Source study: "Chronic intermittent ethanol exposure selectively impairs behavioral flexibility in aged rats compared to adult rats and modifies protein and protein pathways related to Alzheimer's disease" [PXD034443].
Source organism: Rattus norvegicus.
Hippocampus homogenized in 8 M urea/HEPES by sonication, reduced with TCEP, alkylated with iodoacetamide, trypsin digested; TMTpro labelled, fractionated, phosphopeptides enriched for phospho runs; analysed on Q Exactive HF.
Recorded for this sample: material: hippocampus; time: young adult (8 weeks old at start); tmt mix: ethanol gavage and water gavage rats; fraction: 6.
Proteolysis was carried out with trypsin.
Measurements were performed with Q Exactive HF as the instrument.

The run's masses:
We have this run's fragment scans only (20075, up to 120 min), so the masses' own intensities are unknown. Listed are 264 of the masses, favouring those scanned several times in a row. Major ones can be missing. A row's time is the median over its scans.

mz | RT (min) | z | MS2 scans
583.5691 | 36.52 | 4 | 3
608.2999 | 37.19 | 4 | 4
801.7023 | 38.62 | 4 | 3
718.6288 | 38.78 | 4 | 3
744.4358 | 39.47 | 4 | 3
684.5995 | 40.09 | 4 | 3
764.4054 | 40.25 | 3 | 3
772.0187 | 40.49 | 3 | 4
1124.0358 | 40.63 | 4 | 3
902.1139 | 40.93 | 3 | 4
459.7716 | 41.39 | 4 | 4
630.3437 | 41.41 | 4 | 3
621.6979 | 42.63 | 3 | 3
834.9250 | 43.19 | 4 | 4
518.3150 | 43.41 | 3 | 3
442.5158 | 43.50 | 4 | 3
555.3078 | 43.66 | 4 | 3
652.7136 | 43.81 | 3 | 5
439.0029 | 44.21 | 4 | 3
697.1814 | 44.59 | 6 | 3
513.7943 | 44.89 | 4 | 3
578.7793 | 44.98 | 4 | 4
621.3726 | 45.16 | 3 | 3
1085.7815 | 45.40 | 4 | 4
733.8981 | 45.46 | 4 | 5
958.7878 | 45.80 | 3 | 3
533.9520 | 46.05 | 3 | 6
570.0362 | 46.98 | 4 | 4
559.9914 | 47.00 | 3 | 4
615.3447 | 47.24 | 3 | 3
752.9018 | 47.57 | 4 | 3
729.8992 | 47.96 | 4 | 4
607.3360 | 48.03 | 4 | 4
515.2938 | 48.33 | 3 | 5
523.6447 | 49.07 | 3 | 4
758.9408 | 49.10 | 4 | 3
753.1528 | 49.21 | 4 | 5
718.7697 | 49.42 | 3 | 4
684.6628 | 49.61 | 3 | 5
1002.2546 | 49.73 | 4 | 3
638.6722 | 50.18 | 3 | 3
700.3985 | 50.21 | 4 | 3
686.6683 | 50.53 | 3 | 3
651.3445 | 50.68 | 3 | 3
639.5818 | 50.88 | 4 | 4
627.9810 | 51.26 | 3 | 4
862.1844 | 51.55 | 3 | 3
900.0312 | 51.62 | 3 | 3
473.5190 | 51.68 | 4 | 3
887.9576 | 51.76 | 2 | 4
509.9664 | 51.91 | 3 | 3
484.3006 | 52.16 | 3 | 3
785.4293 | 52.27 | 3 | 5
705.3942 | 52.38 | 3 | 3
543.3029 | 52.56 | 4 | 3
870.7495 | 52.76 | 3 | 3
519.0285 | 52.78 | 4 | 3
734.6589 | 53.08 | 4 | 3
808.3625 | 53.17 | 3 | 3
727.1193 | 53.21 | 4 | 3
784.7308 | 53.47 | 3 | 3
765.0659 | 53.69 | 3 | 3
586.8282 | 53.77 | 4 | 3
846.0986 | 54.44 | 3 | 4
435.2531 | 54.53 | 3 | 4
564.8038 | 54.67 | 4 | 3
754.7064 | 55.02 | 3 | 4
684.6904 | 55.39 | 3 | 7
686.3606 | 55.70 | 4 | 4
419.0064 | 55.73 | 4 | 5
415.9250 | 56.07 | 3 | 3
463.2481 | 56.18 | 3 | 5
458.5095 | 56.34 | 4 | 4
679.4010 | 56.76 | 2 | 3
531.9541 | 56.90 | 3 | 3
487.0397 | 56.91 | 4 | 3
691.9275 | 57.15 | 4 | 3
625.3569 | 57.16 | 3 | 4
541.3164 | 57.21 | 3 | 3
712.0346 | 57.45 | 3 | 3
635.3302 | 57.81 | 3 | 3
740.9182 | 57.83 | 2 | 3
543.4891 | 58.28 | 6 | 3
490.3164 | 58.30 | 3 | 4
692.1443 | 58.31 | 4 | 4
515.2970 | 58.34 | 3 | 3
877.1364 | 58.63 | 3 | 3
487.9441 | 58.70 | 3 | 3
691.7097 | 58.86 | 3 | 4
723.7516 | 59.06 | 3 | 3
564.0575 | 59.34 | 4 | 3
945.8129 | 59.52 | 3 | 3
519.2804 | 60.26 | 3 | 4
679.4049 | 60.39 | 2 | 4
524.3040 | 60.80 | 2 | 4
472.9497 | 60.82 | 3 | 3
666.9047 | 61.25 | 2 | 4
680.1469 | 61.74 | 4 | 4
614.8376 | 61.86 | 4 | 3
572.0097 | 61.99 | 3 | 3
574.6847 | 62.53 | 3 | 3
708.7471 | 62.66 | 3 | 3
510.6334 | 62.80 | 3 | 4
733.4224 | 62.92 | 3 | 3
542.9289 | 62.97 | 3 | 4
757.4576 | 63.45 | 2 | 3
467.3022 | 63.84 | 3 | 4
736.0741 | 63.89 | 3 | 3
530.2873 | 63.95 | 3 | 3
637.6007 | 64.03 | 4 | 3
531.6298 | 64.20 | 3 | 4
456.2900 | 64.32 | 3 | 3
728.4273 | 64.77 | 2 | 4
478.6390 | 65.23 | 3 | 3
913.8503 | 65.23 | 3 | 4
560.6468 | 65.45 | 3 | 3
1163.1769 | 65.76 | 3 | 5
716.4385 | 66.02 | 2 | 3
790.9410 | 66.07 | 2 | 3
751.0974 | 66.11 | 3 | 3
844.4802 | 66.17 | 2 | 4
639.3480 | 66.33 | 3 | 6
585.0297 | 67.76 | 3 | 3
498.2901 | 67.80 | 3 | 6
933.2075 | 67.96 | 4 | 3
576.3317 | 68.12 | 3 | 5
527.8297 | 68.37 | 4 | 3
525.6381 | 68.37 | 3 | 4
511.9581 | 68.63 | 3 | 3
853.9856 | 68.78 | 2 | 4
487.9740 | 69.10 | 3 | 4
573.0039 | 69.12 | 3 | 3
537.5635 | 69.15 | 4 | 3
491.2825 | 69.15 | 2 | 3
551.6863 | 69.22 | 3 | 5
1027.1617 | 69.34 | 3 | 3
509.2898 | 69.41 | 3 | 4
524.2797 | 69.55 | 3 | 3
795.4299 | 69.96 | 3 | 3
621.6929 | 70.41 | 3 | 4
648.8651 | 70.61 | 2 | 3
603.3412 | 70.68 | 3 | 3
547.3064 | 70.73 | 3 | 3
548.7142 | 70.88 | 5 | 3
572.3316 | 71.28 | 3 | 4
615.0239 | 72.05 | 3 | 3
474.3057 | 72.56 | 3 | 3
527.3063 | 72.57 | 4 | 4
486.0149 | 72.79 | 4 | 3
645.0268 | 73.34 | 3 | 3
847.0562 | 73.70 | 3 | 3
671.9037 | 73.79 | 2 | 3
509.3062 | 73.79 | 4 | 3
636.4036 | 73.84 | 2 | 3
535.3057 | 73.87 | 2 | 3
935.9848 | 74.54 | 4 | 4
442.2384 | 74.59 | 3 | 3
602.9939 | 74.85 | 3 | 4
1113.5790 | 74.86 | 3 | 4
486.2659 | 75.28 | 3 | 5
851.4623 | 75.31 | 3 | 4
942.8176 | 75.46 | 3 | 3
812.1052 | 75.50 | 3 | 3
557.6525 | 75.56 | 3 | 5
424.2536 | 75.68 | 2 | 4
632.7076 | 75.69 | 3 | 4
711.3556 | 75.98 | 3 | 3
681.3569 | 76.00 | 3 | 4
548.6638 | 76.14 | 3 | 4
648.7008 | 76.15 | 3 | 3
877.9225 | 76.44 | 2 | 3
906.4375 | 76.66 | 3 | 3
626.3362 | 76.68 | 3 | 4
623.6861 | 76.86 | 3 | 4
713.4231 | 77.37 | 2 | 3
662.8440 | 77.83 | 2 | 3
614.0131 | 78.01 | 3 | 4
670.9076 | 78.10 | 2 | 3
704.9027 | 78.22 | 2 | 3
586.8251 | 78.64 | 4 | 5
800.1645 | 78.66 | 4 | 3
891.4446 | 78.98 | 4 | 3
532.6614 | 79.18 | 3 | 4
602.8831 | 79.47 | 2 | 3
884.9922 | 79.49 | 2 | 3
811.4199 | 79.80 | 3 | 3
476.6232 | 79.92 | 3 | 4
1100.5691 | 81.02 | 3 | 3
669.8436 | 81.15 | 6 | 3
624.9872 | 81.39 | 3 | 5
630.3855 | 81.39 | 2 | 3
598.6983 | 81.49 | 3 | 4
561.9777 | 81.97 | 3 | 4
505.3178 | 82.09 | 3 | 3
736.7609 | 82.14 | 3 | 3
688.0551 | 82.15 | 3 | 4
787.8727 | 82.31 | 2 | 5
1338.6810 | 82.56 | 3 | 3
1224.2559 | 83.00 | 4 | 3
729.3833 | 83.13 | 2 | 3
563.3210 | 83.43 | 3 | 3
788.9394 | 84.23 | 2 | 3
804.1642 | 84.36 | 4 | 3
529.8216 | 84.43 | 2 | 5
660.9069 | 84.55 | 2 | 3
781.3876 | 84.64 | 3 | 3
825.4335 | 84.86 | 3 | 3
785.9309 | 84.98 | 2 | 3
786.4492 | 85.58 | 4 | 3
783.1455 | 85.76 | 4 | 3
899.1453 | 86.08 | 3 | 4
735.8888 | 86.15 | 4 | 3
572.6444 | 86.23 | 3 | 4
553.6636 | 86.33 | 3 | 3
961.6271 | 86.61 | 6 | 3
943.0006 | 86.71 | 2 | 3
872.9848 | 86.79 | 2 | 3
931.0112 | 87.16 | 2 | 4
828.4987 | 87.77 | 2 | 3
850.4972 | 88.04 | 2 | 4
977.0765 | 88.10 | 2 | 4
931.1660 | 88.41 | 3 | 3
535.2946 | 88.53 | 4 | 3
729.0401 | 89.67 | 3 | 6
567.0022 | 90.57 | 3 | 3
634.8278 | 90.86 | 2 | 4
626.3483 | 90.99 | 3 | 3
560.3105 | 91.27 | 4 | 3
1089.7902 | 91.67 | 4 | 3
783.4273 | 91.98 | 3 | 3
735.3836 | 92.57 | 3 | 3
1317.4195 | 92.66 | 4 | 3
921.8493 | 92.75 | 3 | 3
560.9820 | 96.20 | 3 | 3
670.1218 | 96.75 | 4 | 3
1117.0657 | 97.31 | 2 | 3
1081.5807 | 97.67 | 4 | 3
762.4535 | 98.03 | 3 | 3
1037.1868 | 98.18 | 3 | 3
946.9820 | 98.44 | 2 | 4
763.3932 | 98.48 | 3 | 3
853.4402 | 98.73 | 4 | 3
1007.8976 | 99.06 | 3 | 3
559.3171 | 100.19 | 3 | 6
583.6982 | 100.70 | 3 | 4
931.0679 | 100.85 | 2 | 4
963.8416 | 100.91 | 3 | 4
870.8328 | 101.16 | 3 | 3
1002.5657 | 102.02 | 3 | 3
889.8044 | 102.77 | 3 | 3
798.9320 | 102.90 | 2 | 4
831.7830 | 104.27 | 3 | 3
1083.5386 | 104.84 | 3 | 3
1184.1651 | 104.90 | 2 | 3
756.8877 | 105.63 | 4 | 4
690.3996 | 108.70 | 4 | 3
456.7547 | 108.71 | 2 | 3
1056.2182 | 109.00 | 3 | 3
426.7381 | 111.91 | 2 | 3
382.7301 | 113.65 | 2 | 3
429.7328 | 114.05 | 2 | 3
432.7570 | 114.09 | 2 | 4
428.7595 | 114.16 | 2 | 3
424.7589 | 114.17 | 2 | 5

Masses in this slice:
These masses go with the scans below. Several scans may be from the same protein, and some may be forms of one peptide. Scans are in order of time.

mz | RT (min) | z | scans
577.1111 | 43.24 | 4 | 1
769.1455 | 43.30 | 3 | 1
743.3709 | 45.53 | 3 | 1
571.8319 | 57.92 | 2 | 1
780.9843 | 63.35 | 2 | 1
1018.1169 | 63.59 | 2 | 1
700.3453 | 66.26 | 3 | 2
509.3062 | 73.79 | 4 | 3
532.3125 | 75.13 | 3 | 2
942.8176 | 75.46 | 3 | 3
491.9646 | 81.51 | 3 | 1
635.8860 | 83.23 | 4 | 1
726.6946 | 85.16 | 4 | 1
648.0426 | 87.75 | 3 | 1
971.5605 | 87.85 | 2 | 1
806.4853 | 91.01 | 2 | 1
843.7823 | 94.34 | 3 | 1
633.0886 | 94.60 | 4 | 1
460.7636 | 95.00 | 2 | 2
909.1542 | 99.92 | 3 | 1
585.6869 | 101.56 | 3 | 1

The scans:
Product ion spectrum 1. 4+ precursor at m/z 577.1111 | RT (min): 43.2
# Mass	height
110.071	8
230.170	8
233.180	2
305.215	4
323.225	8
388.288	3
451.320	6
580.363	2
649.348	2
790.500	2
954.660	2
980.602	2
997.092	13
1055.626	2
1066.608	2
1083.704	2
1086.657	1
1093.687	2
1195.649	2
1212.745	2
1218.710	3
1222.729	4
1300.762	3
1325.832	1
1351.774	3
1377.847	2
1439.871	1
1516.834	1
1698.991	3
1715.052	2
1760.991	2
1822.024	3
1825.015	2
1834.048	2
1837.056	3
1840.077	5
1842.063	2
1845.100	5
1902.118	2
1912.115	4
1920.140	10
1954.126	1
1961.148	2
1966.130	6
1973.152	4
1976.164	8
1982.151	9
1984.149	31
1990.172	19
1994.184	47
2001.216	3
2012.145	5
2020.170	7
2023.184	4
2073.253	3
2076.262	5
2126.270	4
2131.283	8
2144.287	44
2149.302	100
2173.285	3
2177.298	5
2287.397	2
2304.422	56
Call: [+304.2071]-EK[+304.2071]NLEEAK[+304.2071]K[+304.2071] (90%)
Source protein: Asparagine--tRNA ligase, cytoplasmic (Nars1, F1LPV0)
Assigned peaks:
y1: 451.320
y3: 954.660
y4: 1083.704
y5: 1212.745
y6: 1325.832
y7: 1439.871
b3: 980.602
b4: 1093.687
b5: 1222.729
b6: 1351.774
whole tag: 305.215

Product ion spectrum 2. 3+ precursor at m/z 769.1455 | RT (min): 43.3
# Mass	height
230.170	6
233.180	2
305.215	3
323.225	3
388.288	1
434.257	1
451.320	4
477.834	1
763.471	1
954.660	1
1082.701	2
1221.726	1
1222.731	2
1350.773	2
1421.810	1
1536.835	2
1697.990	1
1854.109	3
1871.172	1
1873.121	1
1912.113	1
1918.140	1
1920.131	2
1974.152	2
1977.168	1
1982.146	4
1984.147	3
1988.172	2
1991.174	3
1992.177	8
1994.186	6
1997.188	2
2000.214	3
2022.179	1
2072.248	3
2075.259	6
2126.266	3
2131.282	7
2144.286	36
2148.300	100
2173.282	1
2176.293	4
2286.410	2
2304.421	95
Same neutral mass as scan 1, in a different charge state and at about the same time. Shared peaks include scan 1's b5, y1 and y3.
Call: [+304.2071]-EK[+304.2071]NLEEAK[+304.2071]K[+304.2071] (90%)
Source protein: Asparagine--tRNA ligase, cytoplasmic (Nars1, F1LPV0)
Assigned peaks:
y1: 451.320
y3: 954.660
y3++: 477.834
b1: 434.257
b5: 1222.731
prec-NH3+++: 763.471
whole tag: 305.215

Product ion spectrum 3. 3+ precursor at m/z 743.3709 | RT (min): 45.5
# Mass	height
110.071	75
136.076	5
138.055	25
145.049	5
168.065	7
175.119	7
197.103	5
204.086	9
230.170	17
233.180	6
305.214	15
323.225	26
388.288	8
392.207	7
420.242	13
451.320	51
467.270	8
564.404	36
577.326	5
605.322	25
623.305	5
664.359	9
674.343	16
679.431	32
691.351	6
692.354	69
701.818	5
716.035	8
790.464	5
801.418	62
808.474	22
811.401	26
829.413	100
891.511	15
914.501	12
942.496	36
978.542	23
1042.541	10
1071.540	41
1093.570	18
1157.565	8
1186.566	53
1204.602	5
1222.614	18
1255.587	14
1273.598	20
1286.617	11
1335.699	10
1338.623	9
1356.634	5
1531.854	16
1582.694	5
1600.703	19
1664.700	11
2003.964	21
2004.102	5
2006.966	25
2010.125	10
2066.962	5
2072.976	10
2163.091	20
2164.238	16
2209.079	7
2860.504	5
Call: [+304.2071]-DGQSHLEDSM[+15.9949]EDLK[+304.2071] (99%)
Source protein: Transmembrane and coiled-coil domain family 2 (Tmcc2, D3ZE26)
Assigned peaks:
y1: 451.320
y2: 564.404
y3: 679.431
y4: 808.474
y6: 1042.541
y7: 1157.565
y8: 1286.617
b1: 420.242
b3: 605.322
b4: 692.354
b5: 829.413
b6: 942.496
b7: 1071.540
b8: 1186.566
b9: 1273.598
b12: 1664.700
y4-H2O: 790.464
y5-CH4SO: 891.511
y6-CH4SO: 978.542
y7-CH4SO: 1093.570
y8-CH4SO: 1222.614
y9-CH4SO: 1335.699
y9-H2O++: 691.351
b4-H2O: 674.343
b5-H2O: 811.401
b9-H2O: 1255.587
b10-CH4SO: 1356.634
b10-H2O++: 701.818
b12-CH4SO: 1600.703
a3: 577.326
a4: 664.359
a5: 801.418
a6: 914.501
immonium H: 110.071
whole tag: 305.214

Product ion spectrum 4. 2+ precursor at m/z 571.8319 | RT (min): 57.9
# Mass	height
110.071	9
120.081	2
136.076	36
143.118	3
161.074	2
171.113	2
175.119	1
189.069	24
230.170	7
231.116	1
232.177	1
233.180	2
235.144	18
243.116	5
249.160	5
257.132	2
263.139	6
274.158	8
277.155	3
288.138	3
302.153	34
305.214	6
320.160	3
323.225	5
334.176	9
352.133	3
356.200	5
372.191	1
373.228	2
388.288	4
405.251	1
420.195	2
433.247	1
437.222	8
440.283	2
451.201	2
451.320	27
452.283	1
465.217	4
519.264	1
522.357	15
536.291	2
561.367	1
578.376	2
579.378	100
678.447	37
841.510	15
Call: MGIYVGAK[+304.2071] (99%)
Source protein: ATP-dependent 6-phosphofructokinase, liver type (Pfkl, P30835)
Assigned peaks:
y1: 451.320
y2: 522.357
y3: 579.378
y4: 678.447
y5: 841.510
b2: 189.069
b3: 302.153
b4: 465.217
y3-H2O: 561.367
a2: 161.074
a3: 274.158
a4: 437.222
int(GI-CO): 143.118
int(GI): 171.113
int(YV-CO): 235.144
int(IY-CO): 249.160
int(YV): 263.139
int(IY): 277.155
int(YVG): 320.160
int(GIY): 334.176
int(GIYV): 433.247
immonium Y: 136.076
whole tag: 305.214

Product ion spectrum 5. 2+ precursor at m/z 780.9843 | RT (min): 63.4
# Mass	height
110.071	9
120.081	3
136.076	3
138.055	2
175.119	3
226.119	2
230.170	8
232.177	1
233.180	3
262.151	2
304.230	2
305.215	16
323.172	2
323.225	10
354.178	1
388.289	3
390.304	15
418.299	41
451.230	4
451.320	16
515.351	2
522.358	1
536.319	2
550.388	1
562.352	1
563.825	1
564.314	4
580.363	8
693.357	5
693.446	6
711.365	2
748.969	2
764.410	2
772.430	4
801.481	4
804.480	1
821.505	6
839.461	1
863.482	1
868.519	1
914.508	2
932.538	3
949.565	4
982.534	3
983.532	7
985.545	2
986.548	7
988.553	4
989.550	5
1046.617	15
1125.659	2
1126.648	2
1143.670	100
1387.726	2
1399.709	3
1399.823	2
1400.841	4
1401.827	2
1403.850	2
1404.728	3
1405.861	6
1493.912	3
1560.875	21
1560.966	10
Call: [+304.2071]-LPPQQIEK[+304.2071] (99%)
Source protein: F-actin-capping protein subunit beta (Capzb, Q5XI32)
Assigned peaks:
y1: 451.320
y2: 580.363
y3: 693.446
y4: 821.505
y5: 949.565
y6: 1046.617
y7: 1143.670
b1: 418.299
b2: 515.351
b5: 868.519
y2-H2O: 562.352
y4-NH3: 804.480
y5-NH3: 932.538
y7-H2O: 1125.659
y7-NH3: 1126.648
y7-NH3++: 563.825
a1: 390.304
prec: 1560.966
int(PQ): 226.119
int(PPQ): 323.172
int(PQQ): 354.178
int(PPQQ): 451.230
int(PPQQI): 564.314
int(PPQQIE): 693.357
whole tag: 305.215

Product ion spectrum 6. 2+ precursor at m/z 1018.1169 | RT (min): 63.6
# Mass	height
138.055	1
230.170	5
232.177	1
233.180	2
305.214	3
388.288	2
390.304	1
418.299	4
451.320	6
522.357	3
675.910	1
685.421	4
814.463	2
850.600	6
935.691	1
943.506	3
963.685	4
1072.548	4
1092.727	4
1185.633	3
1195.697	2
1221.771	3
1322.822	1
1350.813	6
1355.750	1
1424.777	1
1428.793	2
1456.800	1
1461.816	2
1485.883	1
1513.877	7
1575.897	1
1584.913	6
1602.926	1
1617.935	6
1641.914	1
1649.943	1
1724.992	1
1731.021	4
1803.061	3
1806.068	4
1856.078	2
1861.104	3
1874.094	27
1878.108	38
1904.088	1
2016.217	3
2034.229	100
Call: [+304.2071]-IK[+304.2071]IEEEYAK[+304.2071] (99%)
Source protein: Growth arrest-specific protein 7 (Gas7, O55148)
Assigned peaks:
y1: 451.320
y2: 522.357
y3: 685.421
y4: 814.463
y5: 943.506
y6: 1072.548
y7: 1185.633
y8: 1617.935
b1: 418.299
b2: 850.600
b3: 963.685
b4: 1092.727
b5: 1221.771
b6: 1350.813
b6++: 675.910
b7: 1513.877
b8: 1584.913
a1: 390.304
a3: 935.691
a6: 1322.822
a7: 1485.883
whole tag: 305.214

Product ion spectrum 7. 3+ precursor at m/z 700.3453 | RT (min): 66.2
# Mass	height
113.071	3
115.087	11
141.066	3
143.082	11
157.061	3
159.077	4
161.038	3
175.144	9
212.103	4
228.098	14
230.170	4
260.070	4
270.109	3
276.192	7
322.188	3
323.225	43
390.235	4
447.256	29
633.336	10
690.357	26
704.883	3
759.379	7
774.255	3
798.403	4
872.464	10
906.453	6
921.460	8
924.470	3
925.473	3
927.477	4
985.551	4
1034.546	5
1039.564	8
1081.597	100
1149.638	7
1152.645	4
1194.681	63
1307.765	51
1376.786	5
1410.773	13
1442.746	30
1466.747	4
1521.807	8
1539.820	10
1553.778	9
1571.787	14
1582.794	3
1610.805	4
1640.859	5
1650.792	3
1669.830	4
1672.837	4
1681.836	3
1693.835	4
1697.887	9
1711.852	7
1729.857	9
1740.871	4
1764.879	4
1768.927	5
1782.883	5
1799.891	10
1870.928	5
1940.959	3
Call: no peptide assigned

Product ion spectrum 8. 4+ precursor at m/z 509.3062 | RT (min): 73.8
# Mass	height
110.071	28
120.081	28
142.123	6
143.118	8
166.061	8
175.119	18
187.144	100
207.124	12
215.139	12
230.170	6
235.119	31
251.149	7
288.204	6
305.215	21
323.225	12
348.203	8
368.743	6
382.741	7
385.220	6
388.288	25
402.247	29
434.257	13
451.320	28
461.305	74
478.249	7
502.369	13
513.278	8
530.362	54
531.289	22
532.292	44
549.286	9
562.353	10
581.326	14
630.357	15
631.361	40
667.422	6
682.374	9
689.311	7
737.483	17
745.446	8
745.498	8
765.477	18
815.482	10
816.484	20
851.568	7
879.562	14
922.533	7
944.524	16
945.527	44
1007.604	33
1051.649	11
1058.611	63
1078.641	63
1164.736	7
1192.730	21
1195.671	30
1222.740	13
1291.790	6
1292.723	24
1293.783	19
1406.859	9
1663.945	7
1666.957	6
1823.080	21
Call: TLPK[+304.2071]PHLEAIVENLR (98%)
Source protein: ATP-dependent 6-phosphofructokinase, liver type (Pfkl, P30835)
Assigned peaks:
y1: 175.119
y2: 288.204
y3: 402.247
y4: 531.289
y5: 630.357
b2: 215.139
y3-NH3: 385.220
y4-H2O: 513.278
a2: 187.144
immonium H: 110.071
whole tag: 305.215

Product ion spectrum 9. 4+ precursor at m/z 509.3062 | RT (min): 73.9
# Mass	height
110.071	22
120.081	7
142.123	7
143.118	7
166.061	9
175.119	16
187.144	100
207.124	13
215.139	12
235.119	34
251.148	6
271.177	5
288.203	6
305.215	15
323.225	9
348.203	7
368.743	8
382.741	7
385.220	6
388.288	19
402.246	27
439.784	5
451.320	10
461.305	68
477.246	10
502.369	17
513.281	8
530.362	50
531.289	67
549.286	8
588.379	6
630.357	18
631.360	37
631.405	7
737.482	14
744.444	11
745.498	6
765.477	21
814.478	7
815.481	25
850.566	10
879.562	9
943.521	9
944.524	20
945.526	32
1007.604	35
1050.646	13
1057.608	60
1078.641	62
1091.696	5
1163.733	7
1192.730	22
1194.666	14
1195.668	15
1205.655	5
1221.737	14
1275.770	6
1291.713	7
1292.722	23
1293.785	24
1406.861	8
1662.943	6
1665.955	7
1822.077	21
The same precursor as scan 8 and at about the same time. The peaks in common include scan 8's b2, y1, y2, y3, y4 and y5.
Call: TLPK[+304.2071]PHLEAIVENLR (99%)
Source protein: ATP-dependent 6-phosphofructokinase, liver type (Pfkl, P30835)
Assigned peaks:
y1: 175.119
y2: 288.203
y3: 402.246
y4: 531.289
y5: 630.357
y7: 814.478
y8: 943.521
b2: 215.139
b7: 1091.696
y2-NH3: 271.177
y3-NH3: 385.220
y4-H2O: 513.281
a2: 187.144
int(PHL): 348.203
int(PHLE): 477.246
immonium H: 110.071
whole tag: 305.215

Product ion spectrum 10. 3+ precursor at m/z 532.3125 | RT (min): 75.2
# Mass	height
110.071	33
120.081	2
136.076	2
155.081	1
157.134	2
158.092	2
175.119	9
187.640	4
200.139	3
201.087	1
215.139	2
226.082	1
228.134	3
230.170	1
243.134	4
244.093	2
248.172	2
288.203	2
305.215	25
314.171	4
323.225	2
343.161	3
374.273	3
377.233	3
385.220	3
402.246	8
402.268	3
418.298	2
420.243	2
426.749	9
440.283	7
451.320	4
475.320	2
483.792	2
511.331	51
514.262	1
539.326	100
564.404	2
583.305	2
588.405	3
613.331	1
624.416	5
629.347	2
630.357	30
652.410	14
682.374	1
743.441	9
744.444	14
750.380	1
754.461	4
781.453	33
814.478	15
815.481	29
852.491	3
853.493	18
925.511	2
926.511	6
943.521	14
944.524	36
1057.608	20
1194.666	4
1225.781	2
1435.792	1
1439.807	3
Relative to scan 8, the neutral mass is about 439.28 Da lighter. Recurring here: that scan's y1, y2, y3 and y5.
Call: [+304.2071]-PHLEAIVENLR (99%)
Source protein: ATP-dependent 6-phosphofructokinase, liver type (Pfkl, P30835)
Assigned peaks:
y1: 175.119
y2: 288.203
y3: 402.246
y5: 630.357
y6: 743.441
y7: 814.478
y8: 943.521
b1: 402.268
b2: 539.326
b3: 652.410
b4: 781.453
b5: 852.491
b5++: 426.749
y1-NH3: 158.092
y3-NH3: 385.220
y4-NH3: 514.262
y5-NH3: 613.331
y8-H2O: 925.511
a1: 374.273
a2: 511.331
a3: 624.416
int(NL-CO): 200.139
int(EA): 201.087
int(LE-CO): 215.139
int(EN-H2O): 226.082
int(NL): 228.134
int(LE): 243.134
int(EN): 244.093
int(LEA): 314.171
int(VEN): 343.161
immonium H: 110.071
whole tag: 305.215

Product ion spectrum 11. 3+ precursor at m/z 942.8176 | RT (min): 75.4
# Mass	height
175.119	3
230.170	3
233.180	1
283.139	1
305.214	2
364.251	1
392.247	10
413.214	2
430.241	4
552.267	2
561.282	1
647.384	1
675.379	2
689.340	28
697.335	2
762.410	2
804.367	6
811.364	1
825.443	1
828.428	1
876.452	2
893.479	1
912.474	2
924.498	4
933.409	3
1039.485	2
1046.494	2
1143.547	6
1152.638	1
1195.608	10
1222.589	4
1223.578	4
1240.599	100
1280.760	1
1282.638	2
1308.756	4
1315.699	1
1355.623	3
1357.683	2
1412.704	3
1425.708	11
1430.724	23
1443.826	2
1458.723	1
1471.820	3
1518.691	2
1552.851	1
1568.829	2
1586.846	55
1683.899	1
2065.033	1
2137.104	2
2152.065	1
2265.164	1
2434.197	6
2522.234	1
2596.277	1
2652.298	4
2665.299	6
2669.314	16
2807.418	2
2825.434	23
Call: [+304.2071]-SPWSNK[+304.2071]YDPPLEDGAMPSAR (99%)
Source protein: F-actin-capping protein subunit beta (Capzb, Q5XI32)
Assigned peaks:
y1: 175.119
y4: 430.241
y5: 561.282
y7: 689.340
y8: 804.367
y9: 933.409
y10: 1046.494
y11: 1143.547
y12: 1240.599
y13: 1355.623
y14: 1518.691
y16: 2065.033
y17: 2152.065
b1: 392.247
b3: 675.379
b4: 762.410
b5: 876.452
b6: 1308.756
b7: 1471.820
b8: 1586.846
b9: 1683.899
y4-NH3: 413.214
y12-H2O: 1222.589
y12-NH3: 1223.578
b8-H2O: 1568.829
b18-NH3++: 1282.638
a1: 364.251
a3: 647.384
a6: 1280.760
a7: 1443.826
int(PPLED): 552.267
int(NK[+304.2071]YD): 825.443
whole tag: 305.214

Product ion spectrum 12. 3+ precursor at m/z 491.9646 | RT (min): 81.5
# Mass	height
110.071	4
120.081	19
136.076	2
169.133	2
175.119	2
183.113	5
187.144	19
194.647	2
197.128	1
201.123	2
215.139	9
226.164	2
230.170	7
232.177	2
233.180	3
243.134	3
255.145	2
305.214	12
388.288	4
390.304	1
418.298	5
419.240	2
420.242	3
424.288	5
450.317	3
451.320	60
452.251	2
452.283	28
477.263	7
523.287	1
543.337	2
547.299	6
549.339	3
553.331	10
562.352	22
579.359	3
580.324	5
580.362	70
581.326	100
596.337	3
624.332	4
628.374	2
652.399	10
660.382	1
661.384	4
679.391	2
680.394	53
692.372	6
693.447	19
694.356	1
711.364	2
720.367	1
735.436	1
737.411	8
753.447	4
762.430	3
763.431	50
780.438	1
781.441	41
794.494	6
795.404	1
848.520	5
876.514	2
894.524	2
Call: [+304.2071]-FEVTLEK[+304.2071] (99%)
Source protein: VPS39 subunit of HOPS complex (Vps39, A0A0G2KA50)
Assigned peaks:
y1: 451.320
y1++: 226.164
y2: 580.362
y3: 693.447
y4: 794.494
b1: 452.283
b2: 581.326
b3: 680.394
b4: 781.441
b5: 894.524
y2-H2O: 562.352
b4-H2O: 763.431
b5-H2O: 876.514
a1: 424.288
a2: 553.331
a3: 652.399
a4: 753.447
int(VT-H2O): 183.113
int(TL-CO): 187.144
int(TL-H2O): 197.128
int(VT): 201.123
int(TL): 215.139
int(LE): 243.134
immonium F: 120.081
whole tag: 305.214

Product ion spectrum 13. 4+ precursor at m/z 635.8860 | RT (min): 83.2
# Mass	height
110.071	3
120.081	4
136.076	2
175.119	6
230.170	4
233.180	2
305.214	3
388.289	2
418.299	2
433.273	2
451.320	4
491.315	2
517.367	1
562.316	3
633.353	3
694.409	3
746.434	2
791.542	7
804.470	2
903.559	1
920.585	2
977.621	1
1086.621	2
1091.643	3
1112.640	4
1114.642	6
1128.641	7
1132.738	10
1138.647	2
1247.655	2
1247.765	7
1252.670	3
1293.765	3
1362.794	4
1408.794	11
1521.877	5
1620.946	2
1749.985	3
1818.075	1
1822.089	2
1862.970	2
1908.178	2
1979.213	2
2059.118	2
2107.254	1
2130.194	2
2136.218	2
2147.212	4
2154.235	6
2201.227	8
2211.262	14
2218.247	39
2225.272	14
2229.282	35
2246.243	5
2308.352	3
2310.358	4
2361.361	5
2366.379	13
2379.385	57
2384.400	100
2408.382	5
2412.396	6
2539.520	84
Call: [+304.2071]-QEALK[+304.2071]N[+0.9840]DLVEALK[+304.2071]R (99%)
Source protein: F-actin-capping protein subunit beta (Capzb, Q5XI32)
Assigned peaks:
y1: 175.119
y4: 791.542
y5: 920.585
y7: 1132.738
y8: 1247.765
y9: 1362.794
y11: 1908.178
y12: 1979.213
b1: 433.273
b2: 562.316
b3: 633.353
b4: 746.434
b6: 1293.765
b7: 1408.794
b8: 1521.877
b9: 1620.946
b10: 1749.985
y5-NH3: 903.559
whole tag: 305.214

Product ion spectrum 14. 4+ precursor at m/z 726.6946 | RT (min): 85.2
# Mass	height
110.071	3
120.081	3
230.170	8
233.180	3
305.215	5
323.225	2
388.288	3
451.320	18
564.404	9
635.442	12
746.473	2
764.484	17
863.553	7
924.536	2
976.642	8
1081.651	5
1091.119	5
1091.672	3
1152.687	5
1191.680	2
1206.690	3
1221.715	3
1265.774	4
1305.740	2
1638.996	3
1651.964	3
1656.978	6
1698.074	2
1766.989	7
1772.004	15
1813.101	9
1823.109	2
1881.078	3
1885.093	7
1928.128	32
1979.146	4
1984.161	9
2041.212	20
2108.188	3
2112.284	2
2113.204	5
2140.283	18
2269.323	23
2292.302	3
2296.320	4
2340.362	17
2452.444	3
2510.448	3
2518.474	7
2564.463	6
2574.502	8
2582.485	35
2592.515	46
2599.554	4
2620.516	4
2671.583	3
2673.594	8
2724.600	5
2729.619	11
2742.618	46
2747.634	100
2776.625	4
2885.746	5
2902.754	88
Call: [+304.2071]-SK[+304.2071]QEALK[+304.2071]N[+0.9840]DLVEALK[+304.2071] (99%)
Source protein: F-actin-capping protein subunit beta (Capzb, Q5XI32)
Assigned peaks:
y1: 451.320
y2: 564.404
y3: 635.442
y4: 764.484
y5: 863.553
y6: 976.642
y7: 1091.672
y8: 1206.690
y9: 1638.996
y11: 1823.109
b4: 1081.651
b5: 1152.687
b6: 1265.774
b7: 1698.074
b8: 1813.101
b9: 1928.128
b10: 2041.212
b11: 2140.283
b12: 2269.323
b13: 2340.362
y4-H2O: 746.473
a11: 2112.284
whole tag: 305.215

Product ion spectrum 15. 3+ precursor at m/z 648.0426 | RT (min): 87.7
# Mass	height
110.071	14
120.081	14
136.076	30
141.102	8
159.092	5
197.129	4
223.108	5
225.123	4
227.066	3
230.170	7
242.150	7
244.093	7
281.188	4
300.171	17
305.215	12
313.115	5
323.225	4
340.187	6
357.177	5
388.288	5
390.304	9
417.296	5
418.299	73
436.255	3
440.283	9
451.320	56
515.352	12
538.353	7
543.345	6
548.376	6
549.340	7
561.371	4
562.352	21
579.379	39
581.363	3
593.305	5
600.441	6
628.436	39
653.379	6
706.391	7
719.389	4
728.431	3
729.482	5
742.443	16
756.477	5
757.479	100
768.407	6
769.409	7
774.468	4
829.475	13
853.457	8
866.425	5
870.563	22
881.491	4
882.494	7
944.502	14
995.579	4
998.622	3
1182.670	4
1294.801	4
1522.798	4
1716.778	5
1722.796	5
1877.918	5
Call: [+304.2071]-LPIELQDSYQK[+304.2071] (99%)
Source protein: Pyridoxal phosphate phosphatase PHOSPHO2 (Phospho2, Q66HC4)
Assigned peaks:
y1: 451.320
y2: 579.379
y3: 742.443
y4: 829.475
y5: 944.502
b1: 418.299
b2: 515.352
b3: 628.436
b4: 757.479
b5: 870.563
b6: 998.622
y2-H2O: 561.371
y2-NH3: 562.352
b8-H2O: 1182.670
a1: 390.304
a3: 600.441
a4: 729.482
int(LQ): 242.150
int(QD): 244.093
int(PIE): 340.187
int(LQD): 357.177
immonium Y: 136.076
whole tag: 305.215

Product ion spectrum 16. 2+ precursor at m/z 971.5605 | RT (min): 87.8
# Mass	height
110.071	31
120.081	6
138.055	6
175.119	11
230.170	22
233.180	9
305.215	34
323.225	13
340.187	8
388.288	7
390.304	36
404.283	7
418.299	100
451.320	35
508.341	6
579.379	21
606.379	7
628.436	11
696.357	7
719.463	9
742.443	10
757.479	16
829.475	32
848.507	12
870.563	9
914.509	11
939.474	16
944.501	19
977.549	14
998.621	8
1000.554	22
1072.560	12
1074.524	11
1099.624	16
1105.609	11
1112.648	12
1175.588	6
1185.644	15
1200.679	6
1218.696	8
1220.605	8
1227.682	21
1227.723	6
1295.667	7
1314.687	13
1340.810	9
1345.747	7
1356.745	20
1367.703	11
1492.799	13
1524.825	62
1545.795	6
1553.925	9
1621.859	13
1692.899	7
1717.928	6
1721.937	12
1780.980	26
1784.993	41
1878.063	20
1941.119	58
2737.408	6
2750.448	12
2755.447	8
The same neutral mass as scan 15, at another charge and at about the same time. The peaks in common include that scan's b4, b5, b6, y1, y2, y3, y4 and y5.
Call: [+304.2071]-LPIELQDSYQK[+304.2071] (99%)
Source protein: Pyridoxal phosphate phosphatase PHOSPHO2 (Phospho2, Q66HC4)
Assigned peaks:
y1: 451.320
y2: 579.379
y3: 742.443
y4: 829.475
y5: 944.501
y6: 1072.560
y7: 1185.644
y8: 1314.687
y10: 1524.825
b1: 418.299
b3: 628.436
b4: 757.479
b5: 870.563
b6: 998.621
b8: 1200.679
a1: 390.304
int(PIE): 340.187
int(PIELQD): 696.357
whole tag: 305.215
Likely interfering peptide: [+304.2071]-VTTLEEQLAGAHQQVSALQQGAGIR/3 at m/z 970.53, with y1 175.119, b3 606.379, b4 719.463, b5 848.507, b6 977.549, y10 1000.554, y11 1099.624, b7 1105.609, b8 1218.696, y12 1227.682, y14 1492.799

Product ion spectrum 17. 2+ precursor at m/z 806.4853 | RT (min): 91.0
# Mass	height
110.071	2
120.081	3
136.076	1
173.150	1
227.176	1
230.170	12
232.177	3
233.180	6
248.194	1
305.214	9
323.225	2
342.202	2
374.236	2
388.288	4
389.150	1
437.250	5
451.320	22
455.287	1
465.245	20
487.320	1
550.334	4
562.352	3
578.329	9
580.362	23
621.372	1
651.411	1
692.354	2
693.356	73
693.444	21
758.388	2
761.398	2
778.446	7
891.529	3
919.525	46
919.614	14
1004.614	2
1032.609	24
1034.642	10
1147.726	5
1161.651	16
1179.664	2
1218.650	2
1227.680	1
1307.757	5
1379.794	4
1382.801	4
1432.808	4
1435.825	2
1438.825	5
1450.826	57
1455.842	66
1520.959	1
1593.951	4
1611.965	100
Call: [+304.2071]-C[+57.0215]IDILIEK[+304.2071] (99%)
Source protein: Cullin-1 (Cul1, B1WBY1)
Assigned peaks:
y1: 451.320
y2: 580.362
y3: 693.444
y5: 919.614
y6: 1034.642
y7: 1147.726
b1: 465.245
b2: 578.329
b3: 693.356
b5: 919.525
b6: 1032.609
b7: 1161.651
y2-H2O: 562.352
a1: 437.250
a2: 550.334
a5: 891.529
a6: 1004.614
prec: 1611.965
int(IL): 227.176
int(IDI): 342.202
int(IDIL): 455.287
whole tag: 305.214

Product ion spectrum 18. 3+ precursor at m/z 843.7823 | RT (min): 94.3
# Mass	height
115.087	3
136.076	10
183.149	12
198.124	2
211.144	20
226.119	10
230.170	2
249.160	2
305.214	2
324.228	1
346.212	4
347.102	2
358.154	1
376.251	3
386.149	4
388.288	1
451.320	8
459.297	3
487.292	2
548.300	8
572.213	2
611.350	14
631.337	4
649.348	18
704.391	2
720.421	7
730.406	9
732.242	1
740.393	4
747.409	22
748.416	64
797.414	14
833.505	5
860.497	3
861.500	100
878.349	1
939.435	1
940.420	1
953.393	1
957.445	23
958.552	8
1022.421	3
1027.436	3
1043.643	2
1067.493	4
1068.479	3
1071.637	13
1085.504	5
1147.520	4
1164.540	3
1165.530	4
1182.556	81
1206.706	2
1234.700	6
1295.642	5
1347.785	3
Call: [+304.2071]-AGDTVIPLYIPQC[+57.0215]GEC[+57.0215]K[+304.2071] (99%)
Source protein: Alcohol dehydrogenase class-3 (Adh5, P12711)
Assigned peaks:
y1: 451.320
y2: 611.350
y3: 740.393
y4: 797.414
y5: 957.445
y6: 1085.504
y7: 1182.556
y8: 1295.642
b1: 376.251
b3: 548.300
b4: 649.348
b5: 748.416
b6: 861.500
b7: 958.552
b8: 1071.637
b9: 1234.700
b10: 1347.785
y5-H2O: 939.435
y5-NH3: 940.420
y6-H2O: 1067.493
y6-NH3: 1068.479
y7-H2O: 1164.540
y7-NH3: 1165.530
b4-H2O: 631.337
b5-H2O: 730.406
a5: 720.421
a6: 833.505
a8: 1043.643
a9: 1206.706
int(IP-CO): 183.149
int(PQ-CO): 198.124
int(IP): 211.144
int(PQ): 226.119
int(IPL): 324.228
int(C[+57.0215]GE): 347.102
int(PQC[+57.0215]): 386.149
int(IPLY): 487.292
int(PQC[+57.0215]GE): 572.213
int(PQC[+57.0215]GEC[+57.0215]): 732.242
immonium Y: 136.076
whole tag: 305.214

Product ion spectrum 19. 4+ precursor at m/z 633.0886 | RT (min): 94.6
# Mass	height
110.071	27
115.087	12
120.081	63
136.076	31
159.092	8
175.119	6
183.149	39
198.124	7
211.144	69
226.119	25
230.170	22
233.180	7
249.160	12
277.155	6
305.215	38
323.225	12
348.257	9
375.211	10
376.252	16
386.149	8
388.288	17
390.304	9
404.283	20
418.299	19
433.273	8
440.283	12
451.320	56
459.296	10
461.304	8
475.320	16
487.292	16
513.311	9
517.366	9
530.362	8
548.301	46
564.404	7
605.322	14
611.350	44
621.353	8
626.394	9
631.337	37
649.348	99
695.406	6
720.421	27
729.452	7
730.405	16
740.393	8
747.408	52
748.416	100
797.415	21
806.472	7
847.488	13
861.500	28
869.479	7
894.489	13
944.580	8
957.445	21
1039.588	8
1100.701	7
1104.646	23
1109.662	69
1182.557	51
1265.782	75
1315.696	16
The same neutral mass as scan 18, at another charge and at about the same time. Recurring here: that scan's b5, b6, y1, y2, y3, y4, y5 and y7.
Call: [+304.2071]-AGDTVIPLYIPQC[+57.0215]GEC[+57.0215]K[+304.2071] (99%)
Source protein: Alcohol dehydrogenase class-3 (Adh5, P12711)
Assigned peaks:
y1: 451.320
y2: 611.350
y3: 740.393
y4: 797.415
y5: 957.445
y7: 1182.557
b1: 376.252
b2: 433.273
b3: 548.301
b4: 649.348
b5: 748.416
b6: 861.500
b4-H2O: 631.337
b5-H2O: 730.405
a1: 348.257
a4: 621.353
a5: 720.421
int(PQC[+57.0215]): 386.149
int(IPLY): 487.292
immonium Y: 136.076
whole tag: 305.215

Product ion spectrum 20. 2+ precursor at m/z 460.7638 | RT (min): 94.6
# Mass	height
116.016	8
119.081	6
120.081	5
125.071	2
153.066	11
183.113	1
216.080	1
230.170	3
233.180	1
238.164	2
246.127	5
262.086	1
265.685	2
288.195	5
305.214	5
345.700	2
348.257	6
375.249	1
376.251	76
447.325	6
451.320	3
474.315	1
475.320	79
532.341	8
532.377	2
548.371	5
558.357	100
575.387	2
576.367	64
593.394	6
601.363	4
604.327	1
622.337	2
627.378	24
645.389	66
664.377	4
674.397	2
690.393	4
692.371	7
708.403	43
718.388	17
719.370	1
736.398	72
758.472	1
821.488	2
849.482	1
Call: unassigned

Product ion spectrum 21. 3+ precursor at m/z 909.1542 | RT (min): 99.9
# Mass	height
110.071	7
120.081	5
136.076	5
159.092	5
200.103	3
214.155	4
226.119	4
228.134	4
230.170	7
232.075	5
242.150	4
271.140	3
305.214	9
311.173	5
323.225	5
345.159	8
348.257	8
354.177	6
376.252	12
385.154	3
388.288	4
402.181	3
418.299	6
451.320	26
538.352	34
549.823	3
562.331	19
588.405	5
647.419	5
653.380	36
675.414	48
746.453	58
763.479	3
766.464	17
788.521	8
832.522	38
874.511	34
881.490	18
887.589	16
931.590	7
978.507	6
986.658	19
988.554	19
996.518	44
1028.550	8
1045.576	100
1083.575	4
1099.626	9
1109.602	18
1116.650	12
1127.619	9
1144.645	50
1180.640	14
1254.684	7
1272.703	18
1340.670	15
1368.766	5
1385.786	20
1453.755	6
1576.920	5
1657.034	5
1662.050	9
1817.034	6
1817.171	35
Call: [+304.2071]-AWLAQNGVQLC[+57.0215]AIDDLDSK[+304.2071] (99%)
Source protein: Carbohydrate deacetylase (Ydjc, G3V683)
Assigned peaks:
y1: 451.320
y2: 538.352
y3: 653.380
y4: 766.464
y5: 881.490
y6: 996.518
y7: 1109.602
y8: 1180.640
y9: 1340.670
y10: 1453.755
b1: 376.252
b2: 562.331
b3: 675.414
b4: 746.453
b5: 874.511
b6: 988.554
b7: 1045.576
b8: 1144.645
b9: 1272.703
b10: 1385.786
y6-H2O: 978.507
b7-NH3: 1028.550
b8-NH3: 1127.619
b9-H2O: 1254.684
b10-NH3: 1368.766
a1: 348.257
a3: 647.419
a8: 1116.650
int(AQ): 200.103
int(QL-CO): 214.155
int(VQ): 228.134
int(C[+57.0215]A): 232.075
int(QL): 242.150
int(NGV): 271.140
int(LC[+57.0215]A): 345.159
int(QLC[+57.0215]): 402.181
immonium W: 159.092
whole tag: 305.214

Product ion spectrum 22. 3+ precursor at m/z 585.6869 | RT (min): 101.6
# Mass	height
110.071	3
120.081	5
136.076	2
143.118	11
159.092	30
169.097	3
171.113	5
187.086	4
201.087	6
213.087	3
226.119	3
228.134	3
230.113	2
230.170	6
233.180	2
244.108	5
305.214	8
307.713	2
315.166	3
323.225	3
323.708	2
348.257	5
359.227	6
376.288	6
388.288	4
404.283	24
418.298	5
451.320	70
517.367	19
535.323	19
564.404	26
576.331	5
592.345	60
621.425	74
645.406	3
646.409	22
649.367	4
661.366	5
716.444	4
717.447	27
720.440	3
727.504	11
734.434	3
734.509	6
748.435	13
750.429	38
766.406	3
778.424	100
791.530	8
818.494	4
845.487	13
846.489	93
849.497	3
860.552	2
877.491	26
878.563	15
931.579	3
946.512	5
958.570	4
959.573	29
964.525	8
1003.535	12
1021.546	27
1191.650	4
Call: [+304.2071]-VMGWVSGLGLK[+304.2071] (99%)
Source protein: Liprin-alpha-3 (Ppfia3, Q91Z79)
Assigned peaks:
y1: 451.320
y2: 564.404
y3: 621.425
y4: 734.509
y5: 791.530
y6: 878.563
b1: 404.283
b2: 535.323
b3: 592.345
b4: 778.424
b5: 877.491
b6: 964.525
b7: 1021.546
b9: 1191.650
y6-H2O: 860.552
b6-H2O: 946.512
b7-H2O: 1003.535
a1: 376.288
a4: 750.429
a5: 849.497
int(GL-CO): 143.118
int(GL): 171.113
int(GLG): 228.134
int(GW): 244.108
int(SGLG): 315.166
immonium W: 159.092
whole tag: 305.214

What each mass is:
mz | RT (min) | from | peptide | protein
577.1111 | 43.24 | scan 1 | [+304.2071]-EK[+304.2071]NLEEAK[+304.2071]K[+304.2071] | Nars1
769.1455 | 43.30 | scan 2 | [+304.2071]-EK[+304.2071]NLEEAK[+304.2071]K[+304.2071] | Nars1
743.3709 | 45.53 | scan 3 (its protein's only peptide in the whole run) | [+304.2071]-DGQSHLEDSM[+15.9949]EDLK[+304.2071] | Tmcc2 (rests on one peptide)
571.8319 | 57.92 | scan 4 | MGIYVGAK[+304.2071] | Pfkl
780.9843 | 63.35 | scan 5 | [+304.2071]-LPPQQIEK[+304.2071] | Capzb
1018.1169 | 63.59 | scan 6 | [+304.2071]-IK[+304.2071]IEEEYAK[+304.2071] | Gas7
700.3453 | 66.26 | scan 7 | unlabelled | -
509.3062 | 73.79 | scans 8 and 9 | TLPK[+304.2071]PHLEAIVENLR | Pfkl
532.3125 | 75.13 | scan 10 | [+304.2071]-PHLEAIVENLR | Pfkl
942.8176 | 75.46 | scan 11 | [+304.2071]-SPWSNK[+304.2071]YDPPLEDGAMPSAR | Capzb
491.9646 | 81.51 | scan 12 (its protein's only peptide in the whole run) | [+304.2071]-FEVTLEK[+304.2071] | Vps39 (rests on one peptide)
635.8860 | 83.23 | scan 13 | [+304.2071]-QEALK[+304.2071]N[+0.9840]DLVEALK[+304.2071]R | Capzb
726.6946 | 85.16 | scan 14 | [+304.2071]-SK[+304.2071]QEALK[+304.2071]N[+0.9840]DLVEALK[+304.2071] | Capzb
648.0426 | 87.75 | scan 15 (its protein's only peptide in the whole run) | [+304.2071]-LPIELQDSYQK[+304.2071] | Phospho2 (rests on one peptide)
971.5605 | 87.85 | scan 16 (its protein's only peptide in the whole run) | [+304.2071]-LPIELQDSYQK[+304.2071] | Phospho2 (rests on one peptide)
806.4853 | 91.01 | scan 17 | [+304.2071]-C[+57.0215]IDILIEK[+304.2071] | Cul1
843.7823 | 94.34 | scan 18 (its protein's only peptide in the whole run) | [+304.2071]-AGDTVIPLYIPQC[+57.0215]GEC[+57.0215]K[+304.2071] | Adh5 (rests on one peptide)
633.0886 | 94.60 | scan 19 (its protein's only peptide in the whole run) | [+304.2071]-AGDTVIPLYIPQC[+57.0215]GEC[+57.0215]K[+304.2071] | Adh5 (rests on one peptide)
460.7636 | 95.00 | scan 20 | unlabelled | -
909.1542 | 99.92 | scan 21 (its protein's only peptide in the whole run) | [+304.2071]-AWLAQNGVQLC[+57.0215]AIDDLDSK[+304.2071] | Ydjc (rests on one peptide)
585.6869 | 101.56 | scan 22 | [+304.2071]-VMGWVSGLGLK[+304.2071] | Ppfia3

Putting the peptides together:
- Scans 4, 8, 9 and 10: 3 peptides of ATP-dependent 6-phosphofructokinase, liver type (Pfkl, P30835). These scans cover residues 40-47 and 471-485 of its 780 residues.
- Scans 5, 11, 13 and 14: 4 peptides of F-actin-capping protein subunit beta (Capzb, Q5XI32). These scans cover residues 16-23, 73-92 and 253-268 of its 272 residues.